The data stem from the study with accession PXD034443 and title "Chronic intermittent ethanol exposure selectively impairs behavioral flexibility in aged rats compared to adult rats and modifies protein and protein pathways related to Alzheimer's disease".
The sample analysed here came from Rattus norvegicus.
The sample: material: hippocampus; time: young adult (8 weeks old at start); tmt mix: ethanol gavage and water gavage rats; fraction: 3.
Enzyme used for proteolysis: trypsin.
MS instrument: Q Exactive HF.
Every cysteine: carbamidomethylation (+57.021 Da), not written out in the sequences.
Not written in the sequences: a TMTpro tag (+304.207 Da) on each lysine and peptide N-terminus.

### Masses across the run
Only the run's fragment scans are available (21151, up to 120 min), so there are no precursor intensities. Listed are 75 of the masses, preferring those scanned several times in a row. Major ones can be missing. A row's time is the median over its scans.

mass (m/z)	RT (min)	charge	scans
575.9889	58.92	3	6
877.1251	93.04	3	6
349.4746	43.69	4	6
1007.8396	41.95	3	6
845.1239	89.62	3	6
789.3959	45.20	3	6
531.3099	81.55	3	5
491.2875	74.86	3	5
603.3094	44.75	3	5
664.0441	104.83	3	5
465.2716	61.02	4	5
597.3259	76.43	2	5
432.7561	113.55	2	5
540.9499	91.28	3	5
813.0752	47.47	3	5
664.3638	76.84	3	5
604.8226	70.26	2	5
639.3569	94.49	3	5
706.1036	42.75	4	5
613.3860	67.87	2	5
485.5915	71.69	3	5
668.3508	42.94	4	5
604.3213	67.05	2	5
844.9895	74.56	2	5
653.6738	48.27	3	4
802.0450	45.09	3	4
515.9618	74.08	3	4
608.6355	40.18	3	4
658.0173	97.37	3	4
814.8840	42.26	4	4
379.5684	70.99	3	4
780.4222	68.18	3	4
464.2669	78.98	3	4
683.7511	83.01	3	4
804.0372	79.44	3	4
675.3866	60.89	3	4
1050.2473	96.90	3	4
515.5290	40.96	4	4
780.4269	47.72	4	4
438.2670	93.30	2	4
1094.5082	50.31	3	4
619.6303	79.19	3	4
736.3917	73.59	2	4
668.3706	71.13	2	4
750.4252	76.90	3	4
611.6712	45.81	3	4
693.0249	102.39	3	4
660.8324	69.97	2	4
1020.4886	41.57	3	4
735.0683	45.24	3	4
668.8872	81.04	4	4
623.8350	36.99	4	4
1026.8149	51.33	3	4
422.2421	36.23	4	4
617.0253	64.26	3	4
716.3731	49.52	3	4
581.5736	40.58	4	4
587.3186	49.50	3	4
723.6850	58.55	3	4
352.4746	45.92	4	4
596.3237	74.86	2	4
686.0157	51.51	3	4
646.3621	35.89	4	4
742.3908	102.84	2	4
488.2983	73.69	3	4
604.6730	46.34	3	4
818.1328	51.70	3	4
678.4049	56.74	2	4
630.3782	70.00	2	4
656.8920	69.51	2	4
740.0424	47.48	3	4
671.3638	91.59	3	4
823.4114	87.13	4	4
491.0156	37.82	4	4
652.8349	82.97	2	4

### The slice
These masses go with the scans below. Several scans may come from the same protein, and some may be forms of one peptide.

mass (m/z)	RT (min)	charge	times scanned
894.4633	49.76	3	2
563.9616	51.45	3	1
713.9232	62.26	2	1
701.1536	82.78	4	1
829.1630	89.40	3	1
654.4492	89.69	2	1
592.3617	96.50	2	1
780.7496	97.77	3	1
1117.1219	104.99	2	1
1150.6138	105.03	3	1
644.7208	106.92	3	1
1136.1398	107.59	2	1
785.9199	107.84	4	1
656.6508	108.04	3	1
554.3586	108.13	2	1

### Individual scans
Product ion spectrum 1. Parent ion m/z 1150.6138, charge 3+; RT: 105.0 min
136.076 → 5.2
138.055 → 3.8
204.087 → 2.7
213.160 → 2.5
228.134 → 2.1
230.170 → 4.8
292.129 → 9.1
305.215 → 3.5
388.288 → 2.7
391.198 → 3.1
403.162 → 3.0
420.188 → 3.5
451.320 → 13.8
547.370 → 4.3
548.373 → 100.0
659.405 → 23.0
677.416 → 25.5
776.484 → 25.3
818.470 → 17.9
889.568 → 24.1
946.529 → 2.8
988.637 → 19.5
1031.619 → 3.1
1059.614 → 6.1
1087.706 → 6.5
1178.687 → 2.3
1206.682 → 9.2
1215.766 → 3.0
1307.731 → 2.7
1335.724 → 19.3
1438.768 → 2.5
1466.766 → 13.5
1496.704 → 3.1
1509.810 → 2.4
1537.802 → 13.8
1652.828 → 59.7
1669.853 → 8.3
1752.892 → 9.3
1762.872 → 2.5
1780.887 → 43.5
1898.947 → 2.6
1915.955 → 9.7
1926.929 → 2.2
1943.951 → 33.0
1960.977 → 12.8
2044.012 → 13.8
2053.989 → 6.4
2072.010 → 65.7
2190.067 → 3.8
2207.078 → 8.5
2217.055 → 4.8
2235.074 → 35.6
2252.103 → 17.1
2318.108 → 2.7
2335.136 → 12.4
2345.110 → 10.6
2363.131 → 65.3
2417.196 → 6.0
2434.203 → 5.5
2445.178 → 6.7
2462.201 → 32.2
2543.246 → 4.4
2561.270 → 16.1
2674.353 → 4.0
Leading candidate: ERLDQLFEMADQYQYQVVLVEPK
Conf.: 0.99
Explained peaks:
y2	548.373
b14	2072.010
b16	2363.131
b11	1652.828
b12	1780.887
b15	2235.074
b13	1943.951
b17	2462.201
y3	677.416
y4	776.484
y5	889.568
y3-H2O	659.405
y6	988.637
b8	1335.724
b4	818.470
b18	2561.270
y1	451.320
a14	2044.012
b10	1537.802
b9	1466.766
a16	2335.136
b16-H2O	2345.110
a13	1915.955
a12	1752.892
b7	1206.682
internal QY	292.129
a15	2207.078
b17-NH3	2445.178
y7	1087.706
b14-H2O	2053.989
b6	1059.614
a17	2434.203
imm. Y	136.076
b15-H2O	2217.055
b18-H2O	2543.246
b19	2674.353
internal QYQ	420.188
tag ion	305.215
a6	1031.619
internal YQV	391.198
y8	1215.766
b5	946.529
a8	1307.731
a9	1438.768
b12-H2O	1762.872
internal VL	213.160
a10	1509.810
a7	1178.687
b13-NH3	1926.929
internal QV	228.134

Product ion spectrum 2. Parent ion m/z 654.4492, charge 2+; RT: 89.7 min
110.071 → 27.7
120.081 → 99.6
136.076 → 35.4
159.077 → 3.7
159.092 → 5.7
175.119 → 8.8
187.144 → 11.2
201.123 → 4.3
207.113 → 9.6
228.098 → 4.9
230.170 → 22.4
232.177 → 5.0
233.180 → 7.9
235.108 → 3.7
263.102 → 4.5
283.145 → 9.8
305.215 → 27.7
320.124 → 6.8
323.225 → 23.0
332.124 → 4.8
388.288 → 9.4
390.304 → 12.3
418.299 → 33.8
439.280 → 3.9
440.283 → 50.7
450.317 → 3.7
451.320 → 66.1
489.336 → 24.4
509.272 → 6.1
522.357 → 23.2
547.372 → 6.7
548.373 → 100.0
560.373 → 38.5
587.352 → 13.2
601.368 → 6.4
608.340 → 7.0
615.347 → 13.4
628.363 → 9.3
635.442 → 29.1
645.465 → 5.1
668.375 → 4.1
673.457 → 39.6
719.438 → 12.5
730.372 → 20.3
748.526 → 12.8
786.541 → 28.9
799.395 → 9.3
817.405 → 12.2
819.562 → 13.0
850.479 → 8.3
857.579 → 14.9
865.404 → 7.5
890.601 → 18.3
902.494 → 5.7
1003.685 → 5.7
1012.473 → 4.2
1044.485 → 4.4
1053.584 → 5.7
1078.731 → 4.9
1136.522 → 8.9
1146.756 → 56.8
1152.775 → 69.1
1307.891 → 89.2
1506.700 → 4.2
Leading candidate: LAAILAK
Conf.: 0.99
Explained peaks:
precursor	1307.891
y1	451.320
b4	673.457
b3	560.373
b1	418.299
y3	635.442
b5	786.541
tag ion	305.215
b2	489.336
y2	522.357
y6	890.601
b6	857.579
y5	819.562
y4	748.526
a1	390.304
a4	645.465

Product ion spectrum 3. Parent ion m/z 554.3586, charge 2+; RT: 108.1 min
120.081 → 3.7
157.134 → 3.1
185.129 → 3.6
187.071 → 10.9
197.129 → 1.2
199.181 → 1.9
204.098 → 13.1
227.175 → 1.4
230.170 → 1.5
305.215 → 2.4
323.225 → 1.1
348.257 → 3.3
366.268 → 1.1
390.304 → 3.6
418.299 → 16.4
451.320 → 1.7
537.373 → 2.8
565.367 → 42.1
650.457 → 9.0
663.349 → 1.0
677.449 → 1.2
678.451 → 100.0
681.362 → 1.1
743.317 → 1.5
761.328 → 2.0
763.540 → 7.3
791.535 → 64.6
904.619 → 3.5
Leading candidate: IFLIIAN
Conf.: 0.45
Other candidates: LFLIIAN - 0.45
Explained peaks for the first candidate:
b3	678.451
b4	791.535
b2	565.367
b1	418.299
y2	204.098
y2-NH3	187.071
a3	650.457
a4	763.540
imm. F	120.081
internal IA	185.129
a1	390.304
b5	904.619
internal IA-CO	157.134
a2	537.373
tag ion	305.215
internal LI-CO	199.181
internal LI	227.175

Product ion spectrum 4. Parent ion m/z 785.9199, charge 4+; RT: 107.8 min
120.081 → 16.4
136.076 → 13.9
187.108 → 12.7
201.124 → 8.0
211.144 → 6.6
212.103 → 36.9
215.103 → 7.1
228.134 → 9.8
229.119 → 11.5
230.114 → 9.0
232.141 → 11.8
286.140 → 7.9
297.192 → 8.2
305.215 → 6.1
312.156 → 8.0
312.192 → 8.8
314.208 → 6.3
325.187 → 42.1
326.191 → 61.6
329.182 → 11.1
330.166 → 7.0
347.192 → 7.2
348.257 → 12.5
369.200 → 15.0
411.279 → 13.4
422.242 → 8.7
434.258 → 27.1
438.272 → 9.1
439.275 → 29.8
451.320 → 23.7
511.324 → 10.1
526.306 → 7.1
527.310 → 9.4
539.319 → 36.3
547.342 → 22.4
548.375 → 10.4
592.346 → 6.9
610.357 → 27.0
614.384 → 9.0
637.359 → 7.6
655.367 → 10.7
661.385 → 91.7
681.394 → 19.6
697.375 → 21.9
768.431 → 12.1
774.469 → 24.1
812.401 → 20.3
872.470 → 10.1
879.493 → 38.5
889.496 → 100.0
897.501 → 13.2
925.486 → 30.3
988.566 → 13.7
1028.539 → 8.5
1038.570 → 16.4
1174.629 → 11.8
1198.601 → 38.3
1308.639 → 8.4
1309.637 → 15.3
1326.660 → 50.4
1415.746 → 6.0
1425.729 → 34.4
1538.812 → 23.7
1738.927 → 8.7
Leading candidate: ELNIDVADVESLLVQCILDNTIHGR
Conf.: 0.99
Explained peaks:
b5	889.496
b3	661.385
y11	1326.660
y10	1198.601
y12	1425.729
y8	925.486
b1	434.258
b4	774.469
y13	1538.812
b2	547.342
y6	697.375
y7	812.401
y9	1038.570
y11-NH3	1309.637
y3	369.200
b6	988.566
internal DV-CO	187.108
b8	1174.629
y2	232.141
internal ID	229.119
internal NTI	329.182
b5-NH3	872.470
internal LN	228.134
y15	1738.927
y11-H2O	1308.639
internal ESL-H2O	312.156
internal SL	201.124
internal DVA	286.140
internal DV	215.103
internal ESL	330.166
internal SLL	314.208
tag ion	305.215

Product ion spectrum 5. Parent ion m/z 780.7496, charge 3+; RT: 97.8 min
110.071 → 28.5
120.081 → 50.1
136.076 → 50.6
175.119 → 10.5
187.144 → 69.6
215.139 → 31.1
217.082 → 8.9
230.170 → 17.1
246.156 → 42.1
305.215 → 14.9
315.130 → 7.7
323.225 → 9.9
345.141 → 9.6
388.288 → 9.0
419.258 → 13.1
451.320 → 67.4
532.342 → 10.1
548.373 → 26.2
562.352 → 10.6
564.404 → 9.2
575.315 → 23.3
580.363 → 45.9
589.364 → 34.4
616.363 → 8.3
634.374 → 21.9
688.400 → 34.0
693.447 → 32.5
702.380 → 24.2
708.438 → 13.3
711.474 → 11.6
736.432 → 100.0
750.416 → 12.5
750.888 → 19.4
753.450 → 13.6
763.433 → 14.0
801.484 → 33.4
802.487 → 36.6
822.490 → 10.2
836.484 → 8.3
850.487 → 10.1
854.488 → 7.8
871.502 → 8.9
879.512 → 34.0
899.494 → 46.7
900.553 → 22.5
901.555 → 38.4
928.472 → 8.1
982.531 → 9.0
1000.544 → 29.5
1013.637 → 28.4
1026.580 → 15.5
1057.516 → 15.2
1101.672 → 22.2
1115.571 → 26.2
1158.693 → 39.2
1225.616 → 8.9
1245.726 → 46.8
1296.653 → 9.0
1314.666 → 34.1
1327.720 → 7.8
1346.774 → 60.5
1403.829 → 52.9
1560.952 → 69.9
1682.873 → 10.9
Leading candidate: NLGFYTDQAFGELEK
Conf.: 0.99
Explained peaks:
b4	736.432
y1	451.320
imm. Y	136.076
imm. F	120.081
b5	899.494
y2	580.363
b3	589.364
b9	1314.666
y5	879.512
y3	693.447
b6	1000.544
b7	1115.571
y6	1026.580
tag ion	305.215
a4	708.438
b1	419.258
y2-H2O	562.352
y4	822.490
b2	532.342
internal TDQ	345.141
b9-H2O	1296.653
b6-H2O	982.531
b8-H2O	1225.616
a5	871.502
internal DQA	315.130

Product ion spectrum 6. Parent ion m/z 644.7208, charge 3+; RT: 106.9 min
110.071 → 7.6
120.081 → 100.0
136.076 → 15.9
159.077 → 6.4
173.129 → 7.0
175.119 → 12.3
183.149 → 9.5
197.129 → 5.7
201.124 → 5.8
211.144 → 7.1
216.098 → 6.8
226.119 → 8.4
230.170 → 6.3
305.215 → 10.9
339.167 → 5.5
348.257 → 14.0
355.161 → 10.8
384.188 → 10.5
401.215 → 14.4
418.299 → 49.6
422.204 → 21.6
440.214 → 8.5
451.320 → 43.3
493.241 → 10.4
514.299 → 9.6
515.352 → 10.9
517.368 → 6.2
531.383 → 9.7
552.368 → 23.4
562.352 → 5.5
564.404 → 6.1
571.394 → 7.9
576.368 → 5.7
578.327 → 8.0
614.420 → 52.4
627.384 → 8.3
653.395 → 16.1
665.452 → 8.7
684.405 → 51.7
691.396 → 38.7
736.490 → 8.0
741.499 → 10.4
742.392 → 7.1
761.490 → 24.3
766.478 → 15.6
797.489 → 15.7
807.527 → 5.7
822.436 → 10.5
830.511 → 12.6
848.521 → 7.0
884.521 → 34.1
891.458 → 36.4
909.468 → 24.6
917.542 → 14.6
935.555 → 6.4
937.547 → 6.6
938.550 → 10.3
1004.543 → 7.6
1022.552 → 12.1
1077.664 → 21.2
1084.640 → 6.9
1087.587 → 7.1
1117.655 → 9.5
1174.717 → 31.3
Leading candidate: LPVFSSLSLGLLPER
Conf.: 0.99
Explained peaks:
imm. F	120.081
b3	614.420
y6	684.405
b1	418.299
y8	884.521
b4	761.490
y7	797.489
b6-H2O	917.542
y3	401.215
b5-H2O	830.511
y1	175.119
b2	515.352
tag ion	305.215
y3-NH3	384.188
y4	514.299
b8-H2O	1117.655
internal LP-CO	183.149
y5	627.384
internal LP	211.144
internal SL-CO	173.129
b5	848.521
y10	1084.640
b6	935.555
internal SL	201.124
internal PV	197.129

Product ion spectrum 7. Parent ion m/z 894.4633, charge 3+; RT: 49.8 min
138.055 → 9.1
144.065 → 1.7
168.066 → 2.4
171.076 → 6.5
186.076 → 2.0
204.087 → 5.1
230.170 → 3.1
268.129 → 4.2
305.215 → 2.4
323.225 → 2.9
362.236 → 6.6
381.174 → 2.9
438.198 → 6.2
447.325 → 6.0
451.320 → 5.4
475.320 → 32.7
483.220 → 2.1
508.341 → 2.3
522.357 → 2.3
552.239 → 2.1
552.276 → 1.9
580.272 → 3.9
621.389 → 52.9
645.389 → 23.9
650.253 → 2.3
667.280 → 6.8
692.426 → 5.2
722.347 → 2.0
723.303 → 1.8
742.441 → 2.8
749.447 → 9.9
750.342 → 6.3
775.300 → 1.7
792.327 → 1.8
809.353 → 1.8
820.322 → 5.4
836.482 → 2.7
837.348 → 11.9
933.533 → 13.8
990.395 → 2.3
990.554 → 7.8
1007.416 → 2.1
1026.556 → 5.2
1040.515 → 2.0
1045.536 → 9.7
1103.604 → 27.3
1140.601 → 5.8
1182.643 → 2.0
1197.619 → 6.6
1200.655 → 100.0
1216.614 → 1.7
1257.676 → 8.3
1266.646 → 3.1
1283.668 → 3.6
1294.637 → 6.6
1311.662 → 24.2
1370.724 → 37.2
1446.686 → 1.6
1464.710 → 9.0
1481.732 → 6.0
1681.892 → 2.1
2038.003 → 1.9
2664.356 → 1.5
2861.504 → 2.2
Leading candidate: GLP[Oxidation]GPP[Oxidation]GNNGNP[Oxidation]GPP[Oxidation]GPSGAP[Oxidation]GK
Conf.: 0.75
Explained peaks:
y10	1200.655
y3	621.389
y12	1370.724
b2	475.320
y9	1103.604
b11	1311.662
b4	645.389
y7	933.533
y5	749.447
b13-NH3	1464.710
y11	1257.676
y8	990.554
b11-NH3	1294.637
b1	362.236
b10	1197.619
internal P[Oxidation]G	171.076
internal P[Oxidation]GPP[Oxidation]G	438.198
a2	447.325
b13	1481.732
b9	1140.601
y1	451.320
b8	1026.556
y4	692.426
internal P[Oxidation]GP	268.129
a11	1283.668
internal P[Oxidation]GPP[Oxidation]	381.174
b5	742.441
y6	836.482
tag ion	305.215
y2	508.341
internal P[Oxidation]GPP[Oxidation]GN	552.239
internal P[Oxidation]GPSGA	483.220
y10-H2O	1182.643

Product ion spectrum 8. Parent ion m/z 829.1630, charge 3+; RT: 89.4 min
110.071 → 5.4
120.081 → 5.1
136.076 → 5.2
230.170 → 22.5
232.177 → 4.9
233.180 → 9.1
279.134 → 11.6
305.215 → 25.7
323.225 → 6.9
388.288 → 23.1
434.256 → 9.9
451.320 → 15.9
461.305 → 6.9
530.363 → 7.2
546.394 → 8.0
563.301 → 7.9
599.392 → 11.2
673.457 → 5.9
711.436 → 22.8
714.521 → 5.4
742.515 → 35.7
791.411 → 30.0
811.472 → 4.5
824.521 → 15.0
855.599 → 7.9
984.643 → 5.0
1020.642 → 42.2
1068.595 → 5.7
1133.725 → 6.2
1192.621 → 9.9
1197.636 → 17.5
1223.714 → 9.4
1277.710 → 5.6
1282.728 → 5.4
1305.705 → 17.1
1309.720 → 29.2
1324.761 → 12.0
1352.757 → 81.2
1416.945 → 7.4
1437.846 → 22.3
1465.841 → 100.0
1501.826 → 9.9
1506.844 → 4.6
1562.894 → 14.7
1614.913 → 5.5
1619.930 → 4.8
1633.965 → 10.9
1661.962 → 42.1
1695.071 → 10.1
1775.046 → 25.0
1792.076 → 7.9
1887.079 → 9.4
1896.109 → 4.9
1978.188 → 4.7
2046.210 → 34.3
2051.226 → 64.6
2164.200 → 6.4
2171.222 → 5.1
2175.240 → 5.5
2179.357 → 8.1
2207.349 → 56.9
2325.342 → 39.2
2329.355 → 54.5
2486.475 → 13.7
Leading candidate: EELDKELPVLKPY
Conf.: 0.99
Explained peaks:
b7	1465.841
b6	1352.757
b11	2207.349
y6	1020.642
b9	1661.962
internal PVLK	742.515
b4	791.411
tag ion	305.215
b10	1775.046
y3	711.436
a7	1437.846
y4	824.521
b8	1562.894
a6	1324.761
y2	279.134
a9	1633.965
y9	1695.071
b1	434.256
b5	1223.714
a11	2179.357
internal LK	546.394
y10-H2O	1792.076
b2	563.301
internal KP	530.363
y7	1133.725
imm. Y	136.076

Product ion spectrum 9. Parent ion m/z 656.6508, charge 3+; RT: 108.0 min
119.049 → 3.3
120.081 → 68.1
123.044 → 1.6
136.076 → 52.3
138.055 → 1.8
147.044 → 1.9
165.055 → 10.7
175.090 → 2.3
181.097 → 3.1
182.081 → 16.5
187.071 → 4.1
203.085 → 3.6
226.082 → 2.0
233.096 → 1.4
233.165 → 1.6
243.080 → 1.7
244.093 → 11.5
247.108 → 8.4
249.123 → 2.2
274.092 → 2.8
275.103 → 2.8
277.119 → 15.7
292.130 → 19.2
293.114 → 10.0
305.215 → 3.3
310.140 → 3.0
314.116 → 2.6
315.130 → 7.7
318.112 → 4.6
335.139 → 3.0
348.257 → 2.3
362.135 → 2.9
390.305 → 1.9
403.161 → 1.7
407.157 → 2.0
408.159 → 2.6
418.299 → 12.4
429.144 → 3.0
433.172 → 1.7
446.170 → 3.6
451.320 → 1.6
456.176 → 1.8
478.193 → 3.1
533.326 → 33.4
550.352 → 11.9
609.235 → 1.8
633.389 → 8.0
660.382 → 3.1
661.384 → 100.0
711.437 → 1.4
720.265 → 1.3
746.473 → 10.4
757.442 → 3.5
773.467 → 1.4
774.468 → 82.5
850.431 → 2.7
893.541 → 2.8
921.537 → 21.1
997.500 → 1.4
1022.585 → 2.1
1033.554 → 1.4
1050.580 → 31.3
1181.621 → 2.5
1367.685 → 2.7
Leading candidate: LDQLFEMADQYQY
Conf.: 0.99
Explained peaks:
b3	661.384
b4	774.468
imm. F	120.081
imm. Y	136.076
b2	533.326
b6	1050.580
b5	921.537
y2-H2O	292.130
y1	182.081
internal FE	277.119
b1	418.299
internal DQ	244.093
a4	746.473
y2-NH3	293.114
a3	633.389
internal ADQ	315.130
internal MAD	318.112
internal AD	187.071
internal MADQ	446.170
internal MA	203.085
b4-NH3	757.442
tag ion	305.215
internal ADQY	478.193
y2	310.140
a5	893.541
b9	1367.685
internal FEM	408.159
b7	1181.621
internal MA-CO	175.090
internal FE-CO	249.123
a6	1022.585
internal DQY	407.157
a1	390.305
y3-NH3	456.176
b6-NH3	1033.554

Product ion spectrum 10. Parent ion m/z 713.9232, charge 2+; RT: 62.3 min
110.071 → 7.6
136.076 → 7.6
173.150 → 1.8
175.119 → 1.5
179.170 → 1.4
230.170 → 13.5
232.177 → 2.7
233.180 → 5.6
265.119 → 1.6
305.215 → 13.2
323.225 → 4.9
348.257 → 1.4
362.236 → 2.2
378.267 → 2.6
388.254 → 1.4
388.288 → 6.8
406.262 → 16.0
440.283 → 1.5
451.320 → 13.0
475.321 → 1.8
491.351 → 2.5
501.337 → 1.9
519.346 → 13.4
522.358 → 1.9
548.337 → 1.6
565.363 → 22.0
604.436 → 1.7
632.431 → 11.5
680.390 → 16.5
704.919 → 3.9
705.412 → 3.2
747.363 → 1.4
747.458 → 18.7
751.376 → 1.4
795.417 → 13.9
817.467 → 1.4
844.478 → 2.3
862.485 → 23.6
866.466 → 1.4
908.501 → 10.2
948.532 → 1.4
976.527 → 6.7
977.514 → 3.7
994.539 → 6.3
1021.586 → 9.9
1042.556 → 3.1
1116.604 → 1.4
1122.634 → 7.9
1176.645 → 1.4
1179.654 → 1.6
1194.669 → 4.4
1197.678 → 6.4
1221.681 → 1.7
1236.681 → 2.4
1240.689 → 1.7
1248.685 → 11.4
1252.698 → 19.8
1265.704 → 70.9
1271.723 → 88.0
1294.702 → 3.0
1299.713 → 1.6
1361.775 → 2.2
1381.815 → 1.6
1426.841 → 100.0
Leading candidate: TLLDDNK
Conf.: 0.99
Explained peaks:
precursor	1426.841
b5	862.485
y2	565.363
b4	747.458
y3	680.390
b1	406.262
y4	795.417
b2	519.346
tag ion	305.215
y1	451.320
b3	632.431
y5	908.501
y6	1021.586
b6	976.527
precursor-H2O++	704.919
precursor-NH3++	705.412
a1	378.267
a2	491.351
b5-H2O	844.478
b2-H2O	501.337
a3	604.436
y2-NH3	548.337
a6	948.532

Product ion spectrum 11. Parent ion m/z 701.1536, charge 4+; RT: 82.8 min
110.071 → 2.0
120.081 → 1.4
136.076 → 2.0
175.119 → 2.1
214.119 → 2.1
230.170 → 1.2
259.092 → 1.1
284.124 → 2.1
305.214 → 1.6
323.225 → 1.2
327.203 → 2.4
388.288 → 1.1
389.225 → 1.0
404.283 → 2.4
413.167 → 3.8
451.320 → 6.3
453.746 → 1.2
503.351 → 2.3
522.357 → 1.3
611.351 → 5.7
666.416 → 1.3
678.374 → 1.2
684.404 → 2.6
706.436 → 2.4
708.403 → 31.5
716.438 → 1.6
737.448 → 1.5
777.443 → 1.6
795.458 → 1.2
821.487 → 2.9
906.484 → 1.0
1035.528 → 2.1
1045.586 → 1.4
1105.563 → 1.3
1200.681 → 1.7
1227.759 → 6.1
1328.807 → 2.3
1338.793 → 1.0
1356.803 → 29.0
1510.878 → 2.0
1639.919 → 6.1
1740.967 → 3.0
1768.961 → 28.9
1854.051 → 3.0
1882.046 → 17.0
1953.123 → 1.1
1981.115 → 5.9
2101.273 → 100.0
Leading candidate: VVYEKEPGEELVIPCK
Conf.: 0.99
Explained peaks:
y3	708.403
b6	1356.803
b10	1768.961
b11	1882.046
y1	451.320
b9	1639.919
b5	1227.759
b12	1981.115
y2	611.351
internal EPGE	413.167
a10	1740.967
a11	1854.051
y4	821.487
b1	404.283
a6	1328.807
b2	503.351
internal EPG	284.124
b8	1510.878
imm. Y	136.076
b4-H2O	777.443
tag ion	305.214
b3	666.416
b4	795.458
internal EE	259.092
a12	1953.123
b6-H2O	1338.793

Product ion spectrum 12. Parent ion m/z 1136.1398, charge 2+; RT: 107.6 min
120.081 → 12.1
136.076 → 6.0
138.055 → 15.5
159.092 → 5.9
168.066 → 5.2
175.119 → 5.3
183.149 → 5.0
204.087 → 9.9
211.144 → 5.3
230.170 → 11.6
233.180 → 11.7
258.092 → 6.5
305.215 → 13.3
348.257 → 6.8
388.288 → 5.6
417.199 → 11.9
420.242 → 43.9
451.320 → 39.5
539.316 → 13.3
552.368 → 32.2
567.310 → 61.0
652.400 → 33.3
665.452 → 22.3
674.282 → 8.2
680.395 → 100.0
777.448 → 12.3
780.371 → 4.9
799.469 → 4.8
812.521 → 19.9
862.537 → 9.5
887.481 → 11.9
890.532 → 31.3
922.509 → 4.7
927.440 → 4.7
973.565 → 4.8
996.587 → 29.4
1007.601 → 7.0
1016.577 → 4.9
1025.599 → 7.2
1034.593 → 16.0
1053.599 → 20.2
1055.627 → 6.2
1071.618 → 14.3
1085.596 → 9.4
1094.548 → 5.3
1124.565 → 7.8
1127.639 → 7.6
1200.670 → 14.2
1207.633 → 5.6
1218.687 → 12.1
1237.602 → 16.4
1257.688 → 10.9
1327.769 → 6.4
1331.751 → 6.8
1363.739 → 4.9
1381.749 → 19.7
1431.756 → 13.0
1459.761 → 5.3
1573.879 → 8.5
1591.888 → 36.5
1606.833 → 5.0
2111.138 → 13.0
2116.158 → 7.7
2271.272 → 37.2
Leading candidate: DFLPLYFGW[Oxidation]FLTK
Conf.: 0.90
Explained peaks:
b3	680.395
b2	567.310
b1	420.242
y1	451.320
precursor	2271.272
y10	1591.888
a3	652.400
y2	552.368
b5	890.532
y5-H2O	996.587
y3	665.452
b6	1053.599
y4	812.521
y8	1381.749
y6	1071.618
b7	1200.670
tag ion	305.215
a2	539.316
b4	777.448
imm. F	120.081
y7	1218.687
b8	1257.688
a5	862.537
y10-H2O	1573.879
a6	1025.599
imm. Y	136.076
imm. W	159.092
internal LP	211.144
b9	1459.761
internal LP-CO	183.149
b10	1606.833
internal PLYFGW[Oxidation]	780.371
y8-H2O	1363.739

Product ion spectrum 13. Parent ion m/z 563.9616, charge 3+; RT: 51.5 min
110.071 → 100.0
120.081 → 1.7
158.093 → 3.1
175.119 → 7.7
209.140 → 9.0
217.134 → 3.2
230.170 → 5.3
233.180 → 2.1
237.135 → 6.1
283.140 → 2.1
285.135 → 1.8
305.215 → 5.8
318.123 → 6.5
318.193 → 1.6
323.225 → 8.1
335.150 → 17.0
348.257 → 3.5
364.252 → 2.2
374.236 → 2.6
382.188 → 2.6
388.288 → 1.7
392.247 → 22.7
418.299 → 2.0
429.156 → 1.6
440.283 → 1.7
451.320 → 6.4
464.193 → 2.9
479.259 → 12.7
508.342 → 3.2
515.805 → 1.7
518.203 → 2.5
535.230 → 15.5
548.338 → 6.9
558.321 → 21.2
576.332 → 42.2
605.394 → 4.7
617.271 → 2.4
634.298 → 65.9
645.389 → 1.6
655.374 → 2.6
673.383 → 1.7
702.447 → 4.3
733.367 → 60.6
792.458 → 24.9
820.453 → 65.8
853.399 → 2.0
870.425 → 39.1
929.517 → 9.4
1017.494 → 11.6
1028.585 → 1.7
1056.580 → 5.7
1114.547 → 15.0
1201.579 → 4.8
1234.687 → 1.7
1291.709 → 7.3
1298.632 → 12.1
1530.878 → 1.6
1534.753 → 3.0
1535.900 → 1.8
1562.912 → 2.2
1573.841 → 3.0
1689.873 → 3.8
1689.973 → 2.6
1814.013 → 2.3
Leading candidate: SPSPFHVVAECR
Conf.: 0.99
Explained peaks:
imm. H	110.071
y5	634.298
b5	820.453
y6	733.367
b3	576.332
y7	870.425
a5	792.458
b1	392.247
b3-H2O	558.321
y2	335.150
y4	535.230
y9	1114.547
b6++	479.259
y11	1298.632
y8	1017.494
internal HV-CO	209.140
y1	175.119
a3	548.338
y2-NH3	318.123
internal HV	237.135
tag ion	305.215
b7	1056.580
y10	1201.579
precursor	1689.873
y1-NH3	158.093
y3	464.193
internal PFH	382.188
b4-H2O	655.374
y4-NH3	518.203
y5-NH3	617.271
a1	364.252
y7-NH3	853.399
internal FH	285.135
imm. F	120.081
b4	673.383
a7	1028.585
a4	645.389

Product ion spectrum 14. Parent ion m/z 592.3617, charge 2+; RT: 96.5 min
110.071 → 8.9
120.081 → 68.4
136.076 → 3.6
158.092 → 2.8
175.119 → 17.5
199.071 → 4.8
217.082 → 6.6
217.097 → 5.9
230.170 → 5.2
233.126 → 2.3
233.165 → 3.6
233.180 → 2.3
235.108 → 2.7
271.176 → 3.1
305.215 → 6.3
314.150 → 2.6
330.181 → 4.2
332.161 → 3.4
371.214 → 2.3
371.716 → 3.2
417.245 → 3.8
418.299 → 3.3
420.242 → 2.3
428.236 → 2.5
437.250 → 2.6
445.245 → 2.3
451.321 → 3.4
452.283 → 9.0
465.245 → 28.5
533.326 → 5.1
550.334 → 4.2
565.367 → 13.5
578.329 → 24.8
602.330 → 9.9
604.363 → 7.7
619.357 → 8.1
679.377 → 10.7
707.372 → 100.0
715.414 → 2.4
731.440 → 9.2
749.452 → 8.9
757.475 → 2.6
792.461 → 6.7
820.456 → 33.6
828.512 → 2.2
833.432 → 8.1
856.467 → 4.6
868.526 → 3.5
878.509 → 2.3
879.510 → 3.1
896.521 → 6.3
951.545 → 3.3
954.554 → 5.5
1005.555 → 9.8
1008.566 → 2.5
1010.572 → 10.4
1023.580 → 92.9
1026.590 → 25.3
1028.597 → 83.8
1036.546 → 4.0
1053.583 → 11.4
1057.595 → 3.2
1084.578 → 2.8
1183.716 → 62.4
Leading candidate: FLPSFLR
Conf.: 0.95
Explained peaks:
imm. F	120.081
precursor	1183.716
y1	175.119
b2	565.367
y5-NH3	602.330
b4-H2O	731.440
b1	452.283
b4	749.452
y5	619.357
tag ion	305.215
b5	896.521
a5	868.526
y2-NH3	271.176
y1-NH3	158.092
y6-NH3	715.414
b5-H2O	878.509

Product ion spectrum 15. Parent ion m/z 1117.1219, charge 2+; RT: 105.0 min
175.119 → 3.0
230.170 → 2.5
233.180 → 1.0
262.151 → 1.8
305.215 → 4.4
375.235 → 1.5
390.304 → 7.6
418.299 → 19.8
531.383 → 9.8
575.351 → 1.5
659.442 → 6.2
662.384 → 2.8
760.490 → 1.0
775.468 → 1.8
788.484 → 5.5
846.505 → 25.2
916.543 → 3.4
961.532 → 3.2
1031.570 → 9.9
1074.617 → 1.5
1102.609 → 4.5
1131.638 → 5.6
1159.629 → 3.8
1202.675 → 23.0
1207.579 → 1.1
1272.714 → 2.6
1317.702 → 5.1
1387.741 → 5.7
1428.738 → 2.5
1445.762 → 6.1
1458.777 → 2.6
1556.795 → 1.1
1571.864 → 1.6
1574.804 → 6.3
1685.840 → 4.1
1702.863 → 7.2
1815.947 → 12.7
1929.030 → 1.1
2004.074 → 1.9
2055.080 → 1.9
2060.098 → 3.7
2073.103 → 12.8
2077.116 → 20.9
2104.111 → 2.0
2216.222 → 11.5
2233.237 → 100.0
Leading candidate: IIQEQDAGLDALSSIISR
Conf.: 0.99
Explained peaks:
precursor	2233.237
y8	846.505
y12	1202.675
b1	418.299
y17	1815.947
b6	1031.570
b2	531.383
a1	390.304
y16	1702.863
y15	1574.804
b3	659.442
y14	1445.762
b10	1387.741
y11	1131.638
b4	788.484
y13	1317.702
b7	1102.609
tag ion	305.215
y16-NH3	1685.840
b8	1159.629
b5	916.543
y9	961.532
y1	175.119
y6	662.384
b11	1458.777
b9	1272.714
y14-NH3	1428.738
y2	262.151
y7	775.468
b12	1571.864
y5	575.351
y10	1074.617
y3	375.235
y15-H2O	1556.795
a4	760.490

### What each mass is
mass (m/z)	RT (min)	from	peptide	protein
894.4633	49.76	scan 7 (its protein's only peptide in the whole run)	GLP[Oxidation]GPP[Oxidation]GNNGNP[Oxidation]GPP[Oxidation]GPSGAP[Oxidation]GK (uncertain)	Col3a1, if the peptide is right (rests on one peptide)
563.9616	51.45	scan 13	SPSPFHVVAECR	Dnpep
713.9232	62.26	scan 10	TLLDDNK	Napepld
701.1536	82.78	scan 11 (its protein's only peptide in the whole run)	VVYEKEPGEELVIPCK	Il1rap (rests on one peptide)
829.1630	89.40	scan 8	EELDKELPVLKPY	Napepld
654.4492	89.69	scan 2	LAAILAK	Rnf123
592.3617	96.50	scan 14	FLPSFLR	Herc1
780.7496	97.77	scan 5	NLGFYTDQAFGELEK	Herc1
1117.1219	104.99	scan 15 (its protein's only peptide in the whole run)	IIQEQDAGLDALSSIISR	Stx8 (rests on one peptide)
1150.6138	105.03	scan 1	ERLDQLFEMADQYQYQVVLVEPK	Cnp
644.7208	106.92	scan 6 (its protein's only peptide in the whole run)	LPVFSSLSLGLLPER	Fam171a1 (rests on one peptide)
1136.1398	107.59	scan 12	DFLPLYFGW[Oxidation]FLTK	Cnp
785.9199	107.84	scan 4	ELNIDVADVESLLVQCILDNTIHGR	Cops2
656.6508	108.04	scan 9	LDQLFEMADQYQY	Cnp
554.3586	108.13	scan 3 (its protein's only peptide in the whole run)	IFLIIAN (I or L uncertain)	Scd1 (or a close relative) (rests on one peptide)

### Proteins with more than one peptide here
- Scans 1, 9 and 12: 3 peptides of 2',3'-cyclic-nucleotide 3'-phosphodiesterase (Cnp, P13233). These scans cover residues 128-150 and 183-195 of its 420 residues.
- Scans 5 and 14: 2 peptides of HECT and RLD domain containing E3 ubiquitin protein ligase family member 1 (Herc1, A0A0G2JTT6). These scans cover residues 951-965 and 3303-3309 of its 4869 residues.
- Scans 8 and 10: 2 peptides of N-acyl-phosphatidylethanolamine-hydrolyzing phospholipase D (Napepld, Q769K2). These scans cover residues 98-110 and 258-264 of its 396 residues.